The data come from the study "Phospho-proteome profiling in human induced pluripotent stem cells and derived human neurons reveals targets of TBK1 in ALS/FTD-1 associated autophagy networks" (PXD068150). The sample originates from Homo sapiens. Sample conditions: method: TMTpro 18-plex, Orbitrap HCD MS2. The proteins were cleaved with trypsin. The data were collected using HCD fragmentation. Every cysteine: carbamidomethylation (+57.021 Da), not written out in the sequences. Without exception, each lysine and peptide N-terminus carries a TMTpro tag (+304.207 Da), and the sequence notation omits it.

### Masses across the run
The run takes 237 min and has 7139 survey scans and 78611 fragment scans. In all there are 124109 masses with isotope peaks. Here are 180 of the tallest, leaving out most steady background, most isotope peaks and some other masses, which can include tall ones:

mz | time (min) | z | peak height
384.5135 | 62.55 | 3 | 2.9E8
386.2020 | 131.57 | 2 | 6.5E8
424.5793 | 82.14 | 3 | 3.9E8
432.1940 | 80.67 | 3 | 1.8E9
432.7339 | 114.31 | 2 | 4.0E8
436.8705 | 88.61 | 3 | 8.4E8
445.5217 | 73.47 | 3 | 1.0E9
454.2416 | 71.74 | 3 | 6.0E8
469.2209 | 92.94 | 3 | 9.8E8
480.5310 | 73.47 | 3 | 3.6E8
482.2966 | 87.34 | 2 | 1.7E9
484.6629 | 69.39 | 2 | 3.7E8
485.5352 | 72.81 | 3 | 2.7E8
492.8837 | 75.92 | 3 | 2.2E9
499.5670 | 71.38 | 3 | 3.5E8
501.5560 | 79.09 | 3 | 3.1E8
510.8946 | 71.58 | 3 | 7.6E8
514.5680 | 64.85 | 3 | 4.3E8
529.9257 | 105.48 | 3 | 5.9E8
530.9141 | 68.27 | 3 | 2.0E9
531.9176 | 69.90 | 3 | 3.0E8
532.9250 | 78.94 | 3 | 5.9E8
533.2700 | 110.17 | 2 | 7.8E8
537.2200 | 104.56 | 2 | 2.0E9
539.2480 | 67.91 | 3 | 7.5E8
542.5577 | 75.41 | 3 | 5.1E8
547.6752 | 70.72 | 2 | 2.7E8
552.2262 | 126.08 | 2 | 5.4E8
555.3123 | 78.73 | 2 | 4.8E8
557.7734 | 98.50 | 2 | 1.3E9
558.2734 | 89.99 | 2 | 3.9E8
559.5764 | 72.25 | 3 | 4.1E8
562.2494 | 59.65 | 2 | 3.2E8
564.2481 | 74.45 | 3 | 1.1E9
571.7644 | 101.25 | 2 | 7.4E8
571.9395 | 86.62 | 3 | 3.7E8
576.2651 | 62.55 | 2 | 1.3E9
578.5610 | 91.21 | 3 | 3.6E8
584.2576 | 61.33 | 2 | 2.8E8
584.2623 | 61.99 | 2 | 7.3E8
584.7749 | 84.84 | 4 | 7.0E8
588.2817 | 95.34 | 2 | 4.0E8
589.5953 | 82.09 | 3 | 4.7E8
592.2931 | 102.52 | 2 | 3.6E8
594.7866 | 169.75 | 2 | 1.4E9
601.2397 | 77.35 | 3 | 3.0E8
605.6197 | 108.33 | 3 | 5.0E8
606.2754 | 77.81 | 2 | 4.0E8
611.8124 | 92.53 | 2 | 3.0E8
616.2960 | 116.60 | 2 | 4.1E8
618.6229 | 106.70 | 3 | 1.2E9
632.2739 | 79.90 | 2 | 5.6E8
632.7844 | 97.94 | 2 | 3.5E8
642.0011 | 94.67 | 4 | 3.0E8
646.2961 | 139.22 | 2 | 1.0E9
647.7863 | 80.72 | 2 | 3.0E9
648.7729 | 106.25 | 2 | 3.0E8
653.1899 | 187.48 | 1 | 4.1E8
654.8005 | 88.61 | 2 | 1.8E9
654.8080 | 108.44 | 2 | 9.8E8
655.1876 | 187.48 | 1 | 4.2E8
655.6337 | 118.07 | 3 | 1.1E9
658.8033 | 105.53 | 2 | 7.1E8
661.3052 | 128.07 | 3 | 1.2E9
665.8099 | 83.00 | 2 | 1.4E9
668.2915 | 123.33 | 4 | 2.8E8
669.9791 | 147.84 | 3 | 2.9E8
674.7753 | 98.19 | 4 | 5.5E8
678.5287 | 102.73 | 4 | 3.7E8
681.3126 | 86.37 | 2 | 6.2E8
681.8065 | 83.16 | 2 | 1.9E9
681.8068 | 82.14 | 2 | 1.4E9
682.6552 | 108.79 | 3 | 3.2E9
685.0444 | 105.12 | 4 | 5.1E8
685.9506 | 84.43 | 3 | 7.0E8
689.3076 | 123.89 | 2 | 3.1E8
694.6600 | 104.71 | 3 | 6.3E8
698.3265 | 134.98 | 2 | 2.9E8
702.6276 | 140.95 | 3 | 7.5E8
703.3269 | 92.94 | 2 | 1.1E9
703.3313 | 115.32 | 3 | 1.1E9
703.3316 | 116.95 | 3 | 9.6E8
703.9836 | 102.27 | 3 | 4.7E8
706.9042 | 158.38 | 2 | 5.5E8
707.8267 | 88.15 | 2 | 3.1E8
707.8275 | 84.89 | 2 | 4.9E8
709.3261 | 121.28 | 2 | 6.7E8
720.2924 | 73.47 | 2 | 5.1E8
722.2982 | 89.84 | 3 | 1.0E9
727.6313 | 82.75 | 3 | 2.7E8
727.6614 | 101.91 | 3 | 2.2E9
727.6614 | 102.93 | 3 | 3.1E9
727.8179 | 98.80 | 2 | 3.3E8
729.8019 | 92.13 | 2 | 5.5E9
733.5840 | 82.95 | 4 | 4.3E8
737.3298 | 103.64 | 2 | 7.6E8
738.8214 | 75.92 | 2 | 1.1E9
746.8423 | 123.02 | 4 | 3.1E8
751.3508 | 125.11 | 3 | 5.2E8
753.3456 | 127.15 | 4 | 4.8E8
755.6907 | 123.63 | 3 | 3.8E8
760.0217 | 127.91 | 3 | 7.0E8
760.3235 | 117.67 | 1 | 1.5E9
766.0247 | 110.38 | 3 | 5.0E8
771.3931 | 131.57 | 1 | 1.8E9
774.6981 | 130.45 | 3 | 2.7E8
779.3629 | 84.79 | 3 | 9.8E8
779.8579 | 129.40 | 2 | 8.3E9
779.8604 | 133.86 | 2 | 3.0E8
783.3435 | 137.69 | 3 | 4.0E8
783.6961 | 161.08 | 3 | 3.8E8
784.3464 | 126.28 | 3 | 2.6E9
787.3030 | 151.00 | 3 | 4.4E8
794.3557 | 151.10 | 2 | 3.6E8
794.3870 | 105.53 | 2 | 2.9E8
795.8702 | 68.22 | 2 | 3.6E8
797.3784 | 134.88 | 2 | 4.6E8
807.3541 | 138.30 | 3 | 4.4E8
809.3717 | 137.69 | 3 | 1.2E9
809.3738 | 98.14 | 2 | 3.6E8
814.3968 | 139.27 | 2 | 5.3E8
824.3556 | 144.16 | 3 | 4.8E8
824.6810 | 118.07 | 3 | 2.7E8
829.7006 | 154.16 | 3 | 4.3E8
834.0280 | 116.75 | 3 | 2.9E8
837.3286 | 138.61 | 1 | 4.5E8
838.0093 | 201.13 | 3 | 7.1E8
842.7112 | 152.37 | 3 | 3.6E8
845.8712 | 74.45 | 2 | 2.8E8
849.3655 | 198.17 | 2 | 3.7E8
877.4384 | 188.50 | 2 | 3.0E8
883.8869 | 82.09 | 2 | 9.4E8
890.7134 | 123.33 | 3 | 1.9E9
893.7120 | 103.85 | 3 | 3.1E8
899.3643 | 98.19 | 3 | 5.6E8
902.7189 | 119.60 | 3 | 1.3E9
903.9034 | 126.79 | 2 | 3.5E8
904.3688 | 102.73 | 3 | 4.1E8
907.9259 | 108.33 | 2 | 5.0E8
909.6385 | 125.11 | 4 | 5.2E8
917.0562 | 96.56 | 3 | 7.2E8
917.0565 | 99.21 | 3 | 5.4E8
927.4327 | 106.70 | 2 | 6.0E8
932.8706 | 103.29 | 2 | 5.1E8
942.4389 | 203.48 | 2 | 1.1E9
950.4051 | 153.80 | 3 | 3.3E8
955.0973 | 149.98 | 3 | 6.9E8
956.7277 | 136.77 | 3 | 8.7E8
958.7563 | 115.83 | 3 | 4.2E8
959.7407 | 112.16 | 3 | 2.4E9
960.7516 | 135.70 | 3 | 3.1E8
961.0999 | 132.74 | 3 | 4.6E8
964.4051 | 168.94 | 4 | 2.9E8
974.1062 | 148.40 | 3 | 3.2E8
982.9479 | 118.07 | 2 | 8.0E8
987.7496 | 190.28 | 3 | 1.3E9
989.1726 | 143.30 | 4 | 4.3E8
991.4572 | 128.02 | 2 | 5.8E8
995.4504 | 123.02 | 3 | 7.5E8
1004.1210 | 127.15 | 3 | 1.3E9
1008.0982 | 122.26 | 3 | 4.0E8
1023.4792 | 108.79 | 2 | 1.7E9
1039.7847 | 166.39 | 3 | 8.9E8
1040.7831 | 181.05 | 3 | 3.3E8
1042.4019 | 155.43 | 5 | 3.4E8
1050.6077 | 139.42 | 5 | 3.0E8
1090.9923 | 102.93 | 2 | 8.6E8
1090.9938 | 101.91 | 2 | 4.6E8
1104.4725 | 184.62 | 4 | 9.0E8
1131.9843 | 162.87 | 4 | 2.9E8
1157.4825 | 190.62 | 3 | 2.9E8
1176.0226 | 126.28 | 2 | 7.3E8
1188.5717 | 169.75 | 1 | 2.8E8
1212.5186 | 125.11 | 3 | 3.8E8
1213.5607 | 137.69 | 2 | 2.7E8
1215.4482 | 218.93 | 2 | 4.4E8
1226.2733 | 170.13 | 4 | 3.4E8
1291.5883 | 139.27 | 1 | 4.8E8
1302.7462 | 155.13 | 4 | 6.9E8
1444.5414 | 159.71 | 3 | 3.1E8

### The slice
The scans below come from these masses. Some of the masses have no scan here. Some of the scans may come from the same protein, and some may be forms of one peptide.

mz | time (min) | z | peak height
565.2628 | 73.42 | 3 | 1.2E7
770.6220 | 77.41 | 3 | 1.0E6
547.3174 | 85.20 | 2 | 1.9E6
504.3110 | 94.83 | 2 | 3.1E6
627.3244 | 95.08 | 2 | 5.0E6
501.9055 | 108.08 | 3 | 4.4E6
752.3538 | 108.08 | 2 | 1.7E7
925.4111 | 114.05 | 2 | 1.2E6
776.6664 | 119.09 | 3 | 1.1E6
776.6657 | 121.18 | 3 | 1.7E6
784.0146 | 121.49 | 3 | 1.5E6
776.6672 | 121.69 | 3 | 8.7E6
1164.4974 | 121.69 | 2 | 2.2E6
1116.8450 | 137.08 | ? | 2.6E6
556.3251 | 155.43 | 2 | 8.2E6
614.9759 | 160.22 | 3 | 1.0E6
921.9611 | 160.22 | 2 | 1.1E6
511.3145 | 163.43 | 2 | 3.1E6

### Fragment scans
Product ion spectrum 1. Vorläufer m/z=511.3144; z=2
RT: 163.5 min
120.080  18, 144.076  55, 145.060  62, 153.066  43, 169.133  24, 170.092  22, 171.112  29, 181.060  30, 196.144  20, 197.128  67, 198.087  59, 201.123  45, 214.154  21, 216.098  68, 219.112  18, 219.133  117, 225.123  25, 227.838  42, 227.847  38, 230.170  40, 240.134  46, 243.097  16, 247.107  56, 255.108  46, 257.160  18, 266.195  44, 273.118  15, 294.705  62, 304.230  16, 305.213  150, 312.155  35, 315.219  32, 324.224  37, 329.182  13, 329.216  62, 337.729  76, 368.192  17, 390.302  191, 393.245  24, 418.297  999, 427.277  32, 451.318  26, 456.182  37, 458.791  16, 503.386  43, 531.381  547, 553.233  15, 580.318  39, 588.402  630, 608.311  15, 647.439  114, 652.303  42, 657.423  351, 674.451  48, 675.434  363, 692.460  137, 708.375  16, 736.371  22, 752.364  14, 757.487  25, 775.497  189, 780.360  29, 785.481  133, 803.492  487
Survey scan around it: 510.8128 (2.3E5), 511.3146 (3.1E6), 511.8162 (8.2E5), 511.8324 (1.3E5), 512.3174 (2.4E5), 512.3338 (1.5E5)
Assigned peaks: {"219.133": "y2", "418.297": "b1", "531.381": "b2", "588.402": "b3", "675.434": "b4", "803.492": "b5", "201.123": "y2-18", "329.182": "y3-18", "657.423": "b4-18", "785.481": "b5-18", "390.302": "a1", "503.386": "a2", "647.439": "a4", "775.497": "a5", "145.060": "GS internal", "171.112": "LG internal", "198.087": "SQ-18 internal", "216.098": "SQ internal", "255.108": "GSQ-18 internal", "273.118": "GSQ internal", "305.213": "tag ion"}
Best match: LLGSQLS, weak

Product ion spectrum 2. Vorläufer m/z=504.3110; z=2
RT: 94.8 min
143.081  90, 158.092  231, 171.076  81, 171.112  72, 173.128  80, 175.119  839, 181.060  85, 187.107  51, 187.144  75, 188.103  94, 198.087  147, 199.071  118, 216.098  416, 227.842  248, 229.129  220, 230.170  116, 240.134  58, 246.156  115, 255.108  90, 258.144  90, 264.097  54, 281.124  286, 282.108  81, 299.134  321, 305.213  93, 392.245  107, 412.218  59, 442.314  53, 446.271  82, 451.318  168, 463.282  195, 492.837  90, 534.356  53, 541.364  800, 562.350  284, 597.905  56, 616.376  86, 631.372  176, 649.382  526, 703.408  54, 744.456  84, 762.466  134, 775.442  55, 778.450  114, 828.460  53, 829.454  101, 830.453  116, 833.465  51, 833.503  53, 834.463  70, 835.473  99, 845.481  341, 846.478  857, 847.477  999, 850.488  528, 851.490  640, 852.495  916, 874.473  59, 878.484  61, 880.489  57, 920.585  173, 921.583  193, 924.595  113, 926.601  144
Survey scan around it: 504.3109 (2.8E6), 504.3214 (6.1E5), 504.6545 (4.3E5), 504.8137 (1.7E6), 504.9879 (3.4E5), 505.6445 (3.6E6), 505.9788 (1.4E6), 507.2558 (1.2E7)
Assigned peaks: {"175.119": "y1", "246.156": "y2", "446.271": "y4", "616.376": "y6", "392.245": "b1", "463.282": "b2", "562.350": "b3", "649.382": "b4", "762.466": "b5", "833.503": "b6", "158.092": "y1-17", "229.129": "y2-17", "631.372": "b4-18", "744.456": "b5-18", "534.356": "a3", "240.134": "AVS-18 internal", "258.144": "AVS internal", "305.213": "tag ion"}
Best match: SAVSIAR, very strong

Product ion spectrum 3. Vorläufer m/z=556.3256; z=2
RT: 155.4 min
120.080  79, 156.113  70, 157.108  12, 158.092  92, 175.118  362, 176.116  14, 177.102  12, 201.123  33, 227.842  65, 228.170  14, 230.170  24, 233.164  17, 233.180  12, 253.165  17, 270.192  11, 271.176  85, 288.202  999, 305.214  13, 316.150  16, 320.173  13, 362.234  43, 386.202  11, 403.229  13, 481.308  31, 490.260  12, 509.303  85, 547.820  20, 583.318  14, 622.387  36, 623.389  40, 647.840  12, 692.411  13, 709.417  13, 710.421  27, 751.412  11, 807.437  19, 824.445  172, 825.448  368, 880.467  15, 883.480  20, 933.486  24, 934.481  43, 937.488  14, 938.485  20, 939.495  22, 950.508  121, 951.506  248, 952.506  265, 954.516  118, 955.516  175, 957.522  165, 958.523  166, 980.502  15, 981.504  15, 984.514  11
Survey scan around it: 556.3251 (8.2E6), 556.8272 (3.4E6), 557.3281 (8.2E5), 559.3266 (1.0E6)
Assigned peaks: {"175.118": "y1", "288.202": "y2", "403.229": "y3", "490.260": "y4", "362.234": "b1", "509.303": "b2", "622.387": "b3", "709.417": "b4", "824.445": "b5", "157.108": "y1-18", "158.092": "y1-17", "270.192": "y2-18", "271.176": "y2-17", "386.202": "y3-17", "481.308": "a2", "201.123": "LS internal", "316.150": "LSD internal", "120.080": "imm(F)", "305.214": "tag ion"}
Best match: GFLSDLR, very strong

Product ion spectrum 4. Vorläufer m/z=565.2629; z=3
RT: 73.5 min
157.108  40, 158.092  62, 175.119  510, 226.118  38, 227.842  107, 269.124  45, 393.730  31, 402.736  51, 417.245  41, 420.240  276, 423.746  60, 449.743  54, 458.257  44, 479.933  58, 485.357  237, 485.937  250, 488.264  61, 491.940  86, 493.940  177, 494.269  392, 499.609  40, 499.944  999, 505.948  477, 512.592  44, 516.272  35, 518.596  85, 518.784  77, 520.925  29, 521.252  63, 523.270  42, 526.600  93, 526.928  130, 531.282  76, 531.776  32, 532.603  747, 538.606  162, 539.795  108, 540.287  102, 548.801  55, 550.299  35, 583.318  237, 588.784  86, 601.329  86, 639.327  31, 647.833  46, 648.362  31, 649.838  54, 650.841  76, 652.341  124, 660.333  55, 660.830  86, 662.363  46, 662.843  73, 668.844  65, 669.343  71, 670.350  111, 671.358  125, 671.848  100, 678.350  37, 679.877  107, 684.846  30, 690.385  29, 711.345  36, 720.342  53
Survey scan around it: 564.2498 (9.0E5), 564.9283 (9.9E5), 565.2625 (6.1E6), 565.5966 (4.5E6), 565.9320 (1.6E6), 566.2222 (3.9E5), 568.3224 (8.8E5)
Assigned peaks: {"175.119": "y1", "417.245": "y3", "420.240": "b1", "690.385": "b3", "423.746": "b4^2", "157.108": "y1-18", "158.092": "y1-17", "583.318": "y5-98", "588.784": "y9-98^2", "516.272": "b2-18", "458.257": "b5-98^2", "711.345": "b9-98^2", "532.603": "prec-98^3"}
Best match: DNRRS[+79.9663]PS[+79.9663]LER, very strong

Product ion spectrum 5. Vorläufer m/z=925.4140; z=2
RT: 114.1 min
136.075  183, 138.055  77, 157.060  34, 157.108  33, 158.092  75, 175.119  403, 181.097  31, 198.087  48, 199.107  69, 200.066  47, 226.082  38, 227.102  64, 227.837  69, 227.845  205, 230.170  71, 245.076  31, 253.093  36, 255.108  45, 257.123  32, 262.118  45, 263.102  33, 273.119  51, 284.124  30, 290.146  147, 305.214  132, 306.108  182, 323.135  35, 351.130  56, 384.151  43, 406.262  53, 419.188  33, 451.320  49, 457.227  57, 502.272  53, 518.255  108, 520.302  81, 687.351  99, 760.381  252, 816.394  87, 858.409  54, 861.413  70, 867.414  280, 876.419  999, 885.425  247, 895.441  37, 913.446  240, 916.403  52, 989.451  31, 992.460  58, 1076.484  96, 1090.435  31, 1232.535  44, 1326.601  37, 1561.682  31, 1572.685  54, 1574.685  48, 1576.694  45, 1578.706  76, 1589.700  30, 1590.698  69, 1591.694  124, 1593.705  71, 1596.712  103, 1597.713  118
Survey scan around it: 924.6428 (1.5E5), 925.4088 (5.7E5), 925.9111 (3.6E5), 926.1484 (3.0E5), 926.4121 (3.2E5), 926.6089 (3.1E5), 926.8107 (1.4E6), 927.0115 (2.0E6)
Assigned peaks: {"175.119": "y1", "290.146": "y2", "419.188": "y3", "518.255": "y4", "760.381": "y6", "989.451": "y8", "1076.484": "y9", "406.262": "b1", "520.302": "b2", "1090.435": "b7", "157.108": "y1-18", "158.092": "y1-17", "273.119": "y2-17", "1232.535": "y11-98", "992.460": "b7-98", "876.419": "prec-98^2", "916.403": "prec-18^2", "245.076": "ED internal", "457.227": "DLEV internal", "305.214": "tag ion"}
Best match: TNSS[+79.9663]SNDLEVEDR, moderate; or TNS[+79.9663]SSNDLEVEDR, very weak
The fragments leave the site open.

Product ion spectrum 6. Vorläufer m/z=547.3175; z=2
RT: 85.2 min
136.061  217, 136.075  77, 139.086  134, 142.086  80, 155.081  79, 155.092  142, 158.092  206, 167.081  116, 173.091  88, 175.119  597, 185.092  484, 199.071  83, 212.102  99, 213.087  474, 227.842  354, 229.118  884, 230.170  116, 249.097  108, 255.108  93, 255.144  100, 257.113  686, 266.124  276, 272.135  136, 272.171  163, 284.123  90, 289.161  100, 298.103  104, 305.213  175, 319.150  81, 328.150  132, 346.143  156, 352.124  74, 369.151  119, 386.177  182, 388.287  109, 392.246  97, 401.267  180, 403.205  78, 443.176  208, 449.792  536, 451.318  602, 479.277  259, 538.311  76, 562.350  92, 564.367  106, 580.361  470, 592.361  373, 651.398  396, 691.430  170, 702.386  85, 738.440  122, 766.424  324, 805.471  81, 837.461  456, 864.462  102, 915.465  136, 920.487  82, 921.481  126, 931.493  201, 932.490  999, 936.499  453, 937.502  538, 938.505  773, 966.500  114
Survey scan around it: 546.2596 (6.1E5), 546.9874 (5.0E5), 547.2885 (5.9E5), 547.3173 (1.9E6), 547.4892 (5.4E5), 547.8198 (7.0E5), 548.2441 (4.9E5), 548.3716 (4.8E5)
Assigned peaks: {"175.119": "y1", "289.161": "y2", "403.205": "y3", "702.386": "y6", "392.246": "b1", "479.277": "b2", "592.361": "b3", "691.430": "b4", "805.471": "b5", "158.092": "y1-17", "272.135": "y2-17", "386.177": "y3-17", "564.367": "a3", "538.311": "prec-18^2", "305.213": "tag ion"}
Best match: SSLVNNR, very strong

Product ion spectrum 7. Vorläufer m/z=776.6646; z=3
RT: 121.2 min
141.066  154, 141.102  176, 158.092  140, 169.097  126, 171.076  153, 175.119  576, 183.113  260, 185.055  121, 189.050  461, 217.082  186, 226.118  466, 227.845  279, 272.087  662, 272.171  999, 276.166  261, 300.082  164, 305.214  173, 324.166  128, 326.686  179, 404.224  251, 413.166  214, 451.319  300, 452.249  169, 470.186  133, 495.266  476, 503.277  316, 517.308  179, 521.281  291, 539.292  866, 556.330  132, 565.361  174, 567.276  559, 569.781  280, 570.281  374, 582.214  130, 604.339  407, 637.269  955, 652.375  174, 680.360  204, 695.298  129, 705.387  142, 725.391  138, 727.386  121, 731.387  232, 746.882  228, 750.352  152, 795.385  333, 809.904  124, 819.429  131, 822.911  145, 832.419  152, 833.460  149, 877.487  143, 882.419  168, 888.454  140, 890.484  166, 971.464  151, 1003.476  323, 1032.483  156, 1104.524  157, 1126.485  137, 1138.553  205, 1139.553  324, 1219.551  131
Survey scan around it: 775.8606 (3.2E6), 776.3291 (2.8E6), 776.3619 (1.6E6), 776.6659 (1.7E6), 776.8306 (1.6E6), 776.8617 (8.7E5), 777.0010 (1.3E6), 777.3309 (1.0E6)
Assigned peaks: {"175.119": "y1", "276.166": "y2", "404.224": "y3", "517.308": "y4", "604.339": "y5", "705.387": "y6", "819.429": "y7", "452.249": "b1", "567.276": "b2", "680.360": "b3", "795.385": "b4", "882.419": "b5", "1126.485": "b7", "158.092": "y1-17", "888.454": "y8-98", "1003.476": "y9-98", "1104.524": "y10-98", "1219.551": "y11-98", "503.277": "b2-64", "731.387": "b4-64", "305.214": "tag ion"}
Best match: M[+15.9949]DIDSEDTDS[+79.9663]NTSLQTR, very strong

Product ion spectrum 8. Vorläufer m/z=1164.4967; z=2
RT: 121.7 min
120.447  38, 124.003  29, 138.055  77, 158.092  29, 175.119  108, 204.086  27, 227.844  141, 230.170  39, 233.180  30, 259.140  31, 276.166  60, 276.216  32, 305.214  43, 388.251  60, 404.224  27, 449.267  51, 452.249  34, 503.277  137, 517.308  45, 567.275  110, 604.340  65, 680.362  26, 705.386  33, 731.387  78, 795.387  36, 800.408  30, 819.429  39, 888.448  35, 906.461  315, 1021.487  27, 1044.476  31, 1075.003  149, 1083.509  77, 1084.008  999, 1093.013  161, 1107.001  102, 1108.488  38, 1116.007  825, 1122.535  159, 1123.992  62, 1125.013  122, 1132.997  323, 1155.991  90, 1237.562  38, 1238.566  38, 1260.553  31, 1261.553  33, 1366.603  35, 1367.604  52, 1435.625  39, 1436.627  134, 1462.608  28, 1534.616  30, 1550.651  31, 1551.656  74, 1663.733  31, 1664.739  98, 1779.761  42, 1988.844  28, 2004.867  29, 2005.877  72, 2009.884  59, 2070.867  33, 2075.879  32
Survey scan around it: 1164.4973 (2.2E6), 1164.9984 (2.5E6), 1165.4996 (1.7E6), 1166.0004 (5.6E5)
Same neutral mass as scan 7, in a different charge state and at about the same time. A modification may sit on another residue here, which would move the fragments between the two sites. Shared peaks include scan 7's b4, y1, y2, y3, y4, y5, y6 and y7.
Assigned peaks: {"175.119": "y1", "276.166": "y2", "404.224": "y3", "517.308": "y4", "604.340": "y5", "705.386": "y6", "819.429": "y7", "906.461": "y8", "1021.487": "y9", "1122.535": "y10", "1237.562": "y11", "1366.603": "y12", "452.249": "b1", "567.275": "b2", "680.362": "b3", "795.387": "b4", "158.092": "y1-17", "259.140": "y2-17", "888.448": "y8-18", "1435.625": "y13-98", "1550.651": "y14-98", "1663.733": "y15-98", "503.277": "b2-64", "731.387": "b4-64", "1155.991": "prec-17^2", "305.214": "tag ion", "1238.566": "y11 iso1", "1367.604": "y12 iso1"}
Best match: M[+15.9949]DIDS[+79.9663]EDTDSNTSLQTR, very strong

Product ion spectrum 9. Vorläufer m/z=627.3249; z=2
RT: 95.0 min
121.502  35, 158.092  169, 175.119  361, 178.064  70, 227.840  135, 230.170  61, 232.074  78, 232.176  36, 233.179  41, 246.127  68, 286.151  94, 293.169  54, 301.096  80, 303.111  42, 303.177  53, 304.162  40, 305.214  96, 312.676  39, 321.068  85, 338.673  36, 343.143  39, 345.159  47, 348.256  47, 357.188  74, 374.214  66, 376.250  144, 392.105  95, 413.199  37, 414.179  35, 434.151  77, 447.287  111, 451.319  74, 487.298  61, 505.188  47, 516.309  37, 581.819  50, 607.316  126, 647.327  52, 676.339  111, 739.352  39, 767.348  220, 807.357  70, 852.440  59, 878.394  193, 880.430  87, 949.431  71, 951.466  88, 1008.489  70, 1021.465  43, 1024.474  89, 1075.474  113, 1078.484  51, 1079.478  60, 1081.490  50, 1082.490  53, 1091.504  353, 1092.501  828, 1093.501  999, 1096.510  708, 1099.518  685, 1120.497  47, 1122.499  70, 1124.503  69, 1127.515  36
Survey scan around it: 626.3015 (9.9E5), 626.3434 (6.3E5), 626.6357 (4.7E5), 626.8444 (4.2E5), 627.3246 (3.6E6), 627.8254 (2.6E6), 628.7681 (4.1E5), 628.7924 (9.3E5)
Assigned peaks: {"175.119": "y1", "303.177": "y3", "374.214": "y4", "487.298": "y5", "647.327": "y6", "807.357": "y7", "878.394": "y8", "376.250": "b1", "447.287": "b2", "607.316": "b3", "767.348": "b4", "880.430": "b5", "951.466": "b6", "1008.489": "b7", "158.092": "y1-17", "286.151": "y3-17", "357.188": "y4-17", "348.256": "a1", "739.352": "a4", "852.440": "a5", "345.159": "CLA internal", "392.105": "ACC internal", "434.151": "CCL internal", "505.188": "ACCL internal", "305.214": "tag ion"}
Best match: AACCLAGAR, very strong

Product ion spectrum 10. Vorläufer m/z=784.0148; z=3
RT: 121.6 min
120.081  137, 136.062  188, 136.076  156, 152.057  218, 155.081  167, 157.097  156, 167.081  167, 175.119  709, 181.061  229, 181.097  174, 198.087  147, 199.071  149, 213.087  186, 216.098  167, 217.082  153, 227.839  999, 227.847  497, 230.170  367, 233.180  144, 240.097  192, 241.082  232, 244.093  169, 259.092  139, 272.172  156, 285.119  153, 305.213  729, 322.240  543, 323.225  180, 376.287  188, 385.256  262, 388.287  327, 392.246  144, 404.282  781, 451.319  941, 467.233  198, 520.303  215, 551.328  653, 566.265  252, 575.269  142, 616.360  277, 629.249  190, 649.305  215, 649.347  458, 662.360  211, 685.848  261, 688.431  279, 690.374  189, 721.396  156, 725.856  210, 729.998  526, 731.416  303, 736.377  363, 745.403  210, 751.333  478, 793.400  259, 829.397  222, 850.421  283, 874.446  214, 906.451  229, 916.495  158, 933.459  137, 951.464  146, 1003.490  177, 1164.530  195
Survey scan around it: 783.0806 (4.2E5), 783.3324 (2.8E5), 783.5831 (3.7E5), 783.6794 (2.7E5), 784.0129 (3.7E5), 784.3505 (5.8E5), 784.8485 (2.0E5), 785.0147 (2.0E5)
Assigned peaks: {"175.119": "y1", "385.256": "y3", "649.305": "y5", "392.246": "b1", "520.303": "b2", "649.347": "b3", "736.377": "b4", "793.400": "b5", "850.421": "b6", "951.464": "b7", "551.328": "y5-98", "829.397": "y7-98", "933.459": "b7-18", "198.087": "GGT-18 internal", "216.098": "GGT internal", "305.213": "tag ion"}
Best match: SQESGGTESAANPT[+79.9663]PS[+79.9663]PIR, strong; or SQESGGTES[+79.9663]AANPTPS[+79.9663]PIR, very weak
The fragments leave the site open.

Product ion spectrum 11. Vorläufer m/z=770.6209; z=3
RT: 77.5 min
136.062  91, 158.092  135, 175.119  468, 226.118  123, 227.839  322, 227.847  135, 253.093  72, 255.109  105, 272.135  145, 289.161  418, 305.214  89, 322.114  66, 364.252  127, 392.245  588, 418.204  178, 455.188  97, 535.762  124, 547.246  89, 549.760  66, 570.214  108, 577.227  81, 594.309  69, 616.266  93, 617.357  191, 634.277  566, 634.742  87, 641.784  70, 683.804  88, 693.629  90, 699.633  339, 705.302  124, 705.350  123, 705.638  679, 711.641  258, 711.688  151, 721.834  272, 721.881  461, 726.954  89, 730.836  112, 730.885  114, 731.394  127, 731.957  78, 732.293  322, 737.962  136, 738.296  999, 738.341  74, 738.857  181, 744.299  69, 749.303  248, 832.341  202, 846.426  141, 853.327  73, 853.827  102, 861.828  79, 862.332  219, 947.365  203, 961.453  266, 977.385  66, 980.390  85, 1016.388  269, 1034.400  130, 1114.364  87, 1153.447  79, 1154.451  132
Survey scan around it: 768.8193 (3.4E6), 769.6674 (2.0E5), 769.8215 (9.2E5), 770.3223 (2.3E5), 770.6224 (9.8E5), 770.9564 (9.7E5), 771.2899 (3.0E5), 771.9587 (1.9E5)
Assigned peaks: {"175.119": "y1", "289.161": "y2", "418.204": "y3", "547.246": "y4", "634.277": "y5", "749.303": "y6", "392.245": "b1", "617.357": "b3", "731.394": "b4", "846.426": "b5", "961.453": "b6", "549.760": "b7^2", "158.092": "y1-17", "272.135": "y2-17", "616.266": "y5-18", "832.341": "y7-98", "947.365": "y8-98", "1114.364": "y9-98", "641.784": "b9-98^2", "364.252": "a1", "737.962": "prec-98^3", "226.118": "PQ internal", "253.093": "DH internal", "455.188": "PQND internal", "570.214": "PQNDD internal", "305.214": "tag ion"}
Best match: SPQNDDHS[+79.9663]DT[+79.9663]DSEENR, very strong

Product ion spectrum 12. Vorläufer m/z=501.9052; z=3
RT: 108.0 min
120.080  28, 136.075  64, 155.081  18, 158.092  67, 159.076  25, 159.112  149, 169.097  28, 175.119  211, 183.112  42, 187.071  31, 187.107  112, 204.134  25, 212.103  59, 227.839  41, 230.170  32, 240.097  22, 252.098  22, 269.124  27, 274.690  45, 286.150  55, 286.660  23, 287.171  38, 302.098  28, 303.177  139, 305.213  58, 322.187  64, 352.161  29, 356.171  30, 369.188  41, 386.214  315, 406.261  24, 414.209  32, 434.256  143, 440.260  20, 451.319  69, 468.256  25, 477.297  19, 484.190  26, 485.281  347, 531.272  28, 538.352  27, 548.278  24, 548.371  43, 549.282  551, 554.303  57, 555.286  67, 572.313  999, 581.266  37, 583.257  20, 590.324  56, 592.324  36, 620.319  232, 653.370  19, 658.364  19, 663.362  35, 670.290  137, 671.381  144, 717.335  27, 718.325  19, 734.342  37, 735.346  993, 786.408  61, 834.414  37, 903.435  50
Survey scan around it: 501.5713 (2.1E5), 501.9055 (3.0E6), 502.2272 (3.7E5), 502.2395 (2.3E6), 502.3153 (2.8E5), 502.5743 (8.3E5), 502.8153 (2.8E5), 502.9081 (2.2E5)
Assigned peaks: {"175.119": "y1", "303.177": "y2", "484.190": "y3", "583.257": "y4", "670.290": "y5", "434.256": "b1", "549.282": "b2", "620.319": "b3", "735.346": "b4", "834.414": "b5", "158.092": "y1-17", "286.150": "y2-17", "386.214": "y3-98", "485.281": "y4-98", "572.313": "y5-98", "286.660": "y5-98^2", "671.381": "y6-98", "786.408": "y7-98", "531.272": "b2-18", "717.335": "b4-18", "903.435": "b6-18", "406.261": "a1", "592.324": "a3", "159.076": "DA-28 internal", "159.112": "VS-28 internal", "169.097": "VS-18 internal", "187.071": "DA internal", "187.107": "VS internal", "302.098": "DAD internal", "305.213": "tag ion"}
Best match: EDADVSVT[+79.9663]QR, very strong

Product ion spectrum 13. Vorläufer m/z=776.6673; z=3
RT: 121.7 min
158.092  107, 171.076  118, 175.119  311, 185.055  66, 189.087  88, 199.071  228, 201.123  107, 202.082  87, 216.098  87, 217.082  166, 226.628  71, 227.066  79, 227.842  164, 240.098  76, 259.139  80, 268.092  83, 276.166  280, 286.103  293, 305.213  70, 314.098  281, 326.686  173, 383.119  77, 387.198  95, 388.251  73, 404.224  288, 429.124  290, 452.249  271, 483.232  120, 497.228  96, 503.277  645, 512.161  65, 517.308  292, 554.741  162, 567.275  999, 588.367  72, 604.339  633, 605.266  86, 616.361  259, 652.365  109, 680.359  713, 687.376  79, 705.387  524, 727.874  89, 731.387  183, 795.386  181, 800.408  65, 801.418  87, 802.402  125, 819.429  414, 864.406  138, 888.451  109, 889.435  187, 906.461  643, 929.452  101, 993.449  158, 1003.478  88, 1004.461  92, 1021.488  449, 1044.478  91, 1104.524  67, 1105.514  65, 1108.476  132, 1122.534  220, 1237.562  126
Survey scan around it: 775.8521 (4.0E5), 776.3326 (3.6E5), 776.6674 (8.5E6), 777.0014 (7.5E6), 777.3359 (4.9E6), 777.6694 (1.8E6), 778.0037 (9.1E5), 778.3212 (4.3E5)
Same neutral mass as scan 8, at another charge and at about the same time. Shared peaks include scan 8's y4, y5, y6, y7, y8, y9, y10 and y11.
Assigned peaks: {"175.119": "y1", "276.166": "y2", "404.224": "y3", "517.308": "y4", "604.339": "y5", "705.387": "y6", "819.429": "y7", "906.461": "y8", "1021.488": "y9", "1122.534": "y10", "1237.562": "y11", "452.249": "b1", "567.275": "b2", "680.359": "b3", "795.386": "b4", "158.092": "y1-17", "259.139": "y2-17", "387.198": "y3-17", "687.376": "y6-18", "801.418": "y7-18", "802.402": "y7-17", "888.451": "y8-18", "889.435": "y8-17", "1003.478": "y9-18", "1004.461": "y9-17", "1104.524": "y10-18", "1105.514": "y10-17", "503.277": "b2-64", "616.361": "b3-64", "731.387": "b4-64", "864.406": "b5-98", "993.449": "b6-98", "1108.476": "b7-98", "652.365": "a3", "171.076": "TS-18 internal", "189.087": "TS internal", "199.071": "DT-18 internal", "201.123": "SL internal", "202.082": "SN internal", "216.098": "NT internal", "217.082": "DT internal", "305.213": "tag ion"}
Best match: M[+15.9949]DIDS[+79.9663]EDTDSNTSLQTR, very strong

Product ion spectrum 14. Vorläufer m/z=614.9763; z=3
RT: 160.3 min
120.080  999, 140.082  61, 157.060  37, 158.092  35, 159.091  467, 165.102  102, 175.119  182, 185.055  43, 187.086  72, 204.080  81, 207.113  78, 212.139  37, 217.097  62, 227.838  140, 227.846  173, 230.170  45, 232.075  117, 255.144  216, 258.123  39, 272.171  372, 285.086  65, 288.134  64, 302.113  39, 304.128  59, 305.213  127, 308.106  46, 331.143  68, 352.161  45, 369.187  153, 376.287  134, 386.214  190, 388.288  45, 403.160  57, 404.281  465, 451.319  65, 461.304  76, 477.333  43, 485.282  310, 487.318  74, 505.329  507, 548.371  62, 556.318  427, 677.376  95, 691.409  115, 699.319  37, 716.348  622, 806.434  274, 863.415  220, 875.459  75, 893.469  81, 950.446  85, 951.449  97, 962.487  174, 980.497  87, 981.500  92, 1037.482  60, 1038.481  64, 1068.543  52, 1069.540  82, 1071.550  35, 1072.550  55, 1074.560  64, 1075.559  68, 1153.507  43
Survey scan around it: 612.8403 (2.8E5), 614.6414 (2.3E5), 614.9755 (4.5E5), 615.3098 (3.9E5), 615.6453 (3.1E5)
Assigned peaks: {"175.119": "y1", "272.171": "y2", "386.214": "y3", "485.282": "y4", "556.318": "y5", "716.348": "y6", "863.415": "y7", "950.446": "y8", "1037.482": "y9", "404.281": "b1", "505.329": "b2", "691.409": "b3", "806.434": "b4", "893.469": "b5", "980.497": "b6", "158.092": "y1-17", "255.144": "y2-17", "369.187": "y3-17", "699.319": "y6-17", "487.318": "b2-18", "875.459": "b5-18", "962.487": "b6-18", "376.287": "a1", "477.333": "a2", "204.080": "CA-28 internal", "232.075": "CA internal", "288.134": "TW internal", "302.113": "WD internal", "308.106": "FC internal", "331.143": "CAV internal", "403.160": "TWD internal", "120.080": "imm(F)", "159.091": "imm(W)", "305.213": "tag ion", "951.449": "y8 iso1", "981.500": "b6 iso1", "1038.481": "y9 iso1"}
Best match: VTWDSSFCAVNPR, very strong

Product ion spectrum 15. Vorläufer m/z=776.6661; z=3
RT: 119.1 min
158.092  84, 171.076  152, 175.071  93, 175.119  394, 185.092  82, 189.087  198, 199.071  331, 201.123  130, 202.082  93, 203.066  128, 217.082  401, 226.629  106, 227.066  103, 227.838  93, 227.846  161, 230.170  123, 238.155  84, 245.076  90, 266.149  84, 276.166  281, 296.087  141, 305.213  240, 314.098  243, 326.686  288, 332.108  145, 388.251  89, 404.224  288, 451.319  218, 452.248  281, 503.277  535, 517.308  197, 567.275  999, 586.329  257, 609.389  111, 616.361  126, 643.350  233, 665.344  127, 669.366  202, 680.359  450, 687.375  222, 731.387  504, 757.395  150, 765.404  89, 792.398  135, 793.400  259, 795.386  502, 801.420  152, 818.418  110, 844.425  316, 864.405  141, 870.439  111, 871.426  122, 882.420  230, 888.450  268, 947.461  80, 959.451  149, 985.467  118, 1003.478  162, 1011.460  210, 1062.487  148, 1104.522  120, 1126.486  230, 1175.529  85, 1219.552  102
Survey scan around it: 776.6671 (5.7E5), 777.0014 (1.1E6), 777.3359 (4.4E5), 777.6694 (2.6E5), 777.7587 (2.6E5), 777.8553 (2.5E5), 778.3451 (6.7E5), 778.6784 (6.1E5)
Same neutral mass as scan 8, in a different charge state, but 3 min earlier. A modification may sit on another residue here, which would move the fragments between the two sites. The peaks in common include that scan's b1, b2, b3, b4, y1, y2, y3 and y4.
Assigned peaks: {"175.119": "y1", "276.166": "y2", "404.224": "y3", "517.308": "y4", "452.248": "b1", "567.275": "b2", "680.359": "b3", "795.386": "b4", "882.420": "b5", "1011.460": "b6", "1126.486": "b7", "158.092": "y1-17", "586.329": "y5-98", "687.375": "y6-98", "801.420": "y7-98", "888.450": "y8-98", "1003.478": "y9-98", "1104.522": "y10-98", "1219.552": "y11-98", "503.277": "b2-64", "616.361": "b3-64", "731.387": "b4-64", "818.418": "b5-64", "864.405": "b5-18", "947.461": "b6-64", "1062.487": "b7-64", "175.071": "DS-28 internal", "189.087": "SE-28 internal", "199.071": "SE-18 internal", "202.082": "SN internal", "203.066": "DS internal", "217.082": "SE internal", "227.066": "ED-18 internal", "245.076": "ED internal", "314.098": "DSE-18 internal", "332.108": "DSE internal", "305.213": "tag ion"}
Best match: M[+15.9949]DIDSEDTDSNTS[+79.9663]LQTR, very strong

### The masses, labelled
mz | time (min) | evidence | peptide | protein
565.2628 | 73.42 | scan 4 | DNRRS[+79.9663]PS[+79.9663]LER | DROSHA
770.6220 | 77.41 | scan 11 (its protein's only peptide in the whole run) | SPQNDDHS[+79.9663]DT[+79.9663]DSEENR | PARG (rests on one peptide)
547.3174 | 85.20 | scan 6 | SSLVNNR | DROSHA (or a close relative)
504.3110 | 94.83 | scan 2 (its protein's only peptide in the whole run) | SAVSIAR | SRBD1 (rests on one peptide)
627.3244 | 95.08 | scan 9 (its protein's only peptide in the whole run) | AACCLAGAR | PGLS (rests on one peptide)
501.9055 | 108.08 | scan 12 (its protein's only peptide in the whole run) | EDADVSVT[+79.9663]QR | FANCI (rests on one peptide)
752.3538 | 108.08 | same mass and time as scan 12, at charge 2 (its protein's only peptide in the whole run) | EDADVSVT[+79.9663]QR | FANCI (rests on one peptide)
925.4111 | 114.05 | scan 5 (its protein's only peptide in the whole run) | TNSS[+79.9663]SNDLEVEDR (site uncertain) | SKA3 (rests on one peptide)
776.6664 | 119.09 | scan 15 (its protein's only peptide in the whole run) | M[+15.9949]DIDSEDTDSNTS[+79.9663]LQTR | KAT14 (rests on one peptide)
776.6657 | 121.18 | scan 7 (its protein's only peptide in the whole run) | M[+15.9949]DIDSEDTDS[+79.9663]NTSLQTR | KAT14 (rests on one peptide)
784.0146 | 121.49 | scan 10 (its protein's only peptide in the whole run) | SQESGGTESAANPT[+79.9663]PS[+79.9663]PIR (site uncertain) | GPRIN3 (rests on one peptide)
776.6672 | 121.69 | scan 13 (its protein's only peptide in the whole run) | M[+15.9949]DIDS[+79.9663]EDTDSNTSLQTR | KAT14 (rests on one peptide)
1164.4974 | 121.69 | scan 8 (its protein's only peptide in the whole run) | M[+15.9949]DIDS[+79.9663]EDTDSNTSLQTR | KAT14 (rests on one peptide)
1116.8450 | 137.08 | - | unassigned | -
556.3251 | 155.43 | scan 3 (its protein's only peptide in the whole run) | GFLSDLR | NIF3L1 (rests on one peptide)
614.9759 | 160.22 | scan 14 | VTWDSSFCAVNPR | CORO1C
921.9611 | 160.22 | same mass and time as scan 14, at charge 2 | VTWDSSFCAVNPR | CORO1C
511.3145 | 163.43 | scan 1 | LLGSQLS (uncertain) | UBQLN4, if the peptide is right

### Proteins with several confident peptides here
- Scans 4 and 6: 2 peptides of Ribonuclease 3 (DROSHA, Q9NRR4). These scans cover residues 296-305 and 1179-1185 of its 1374 residues. 1 of the peptides could also come from a close relative.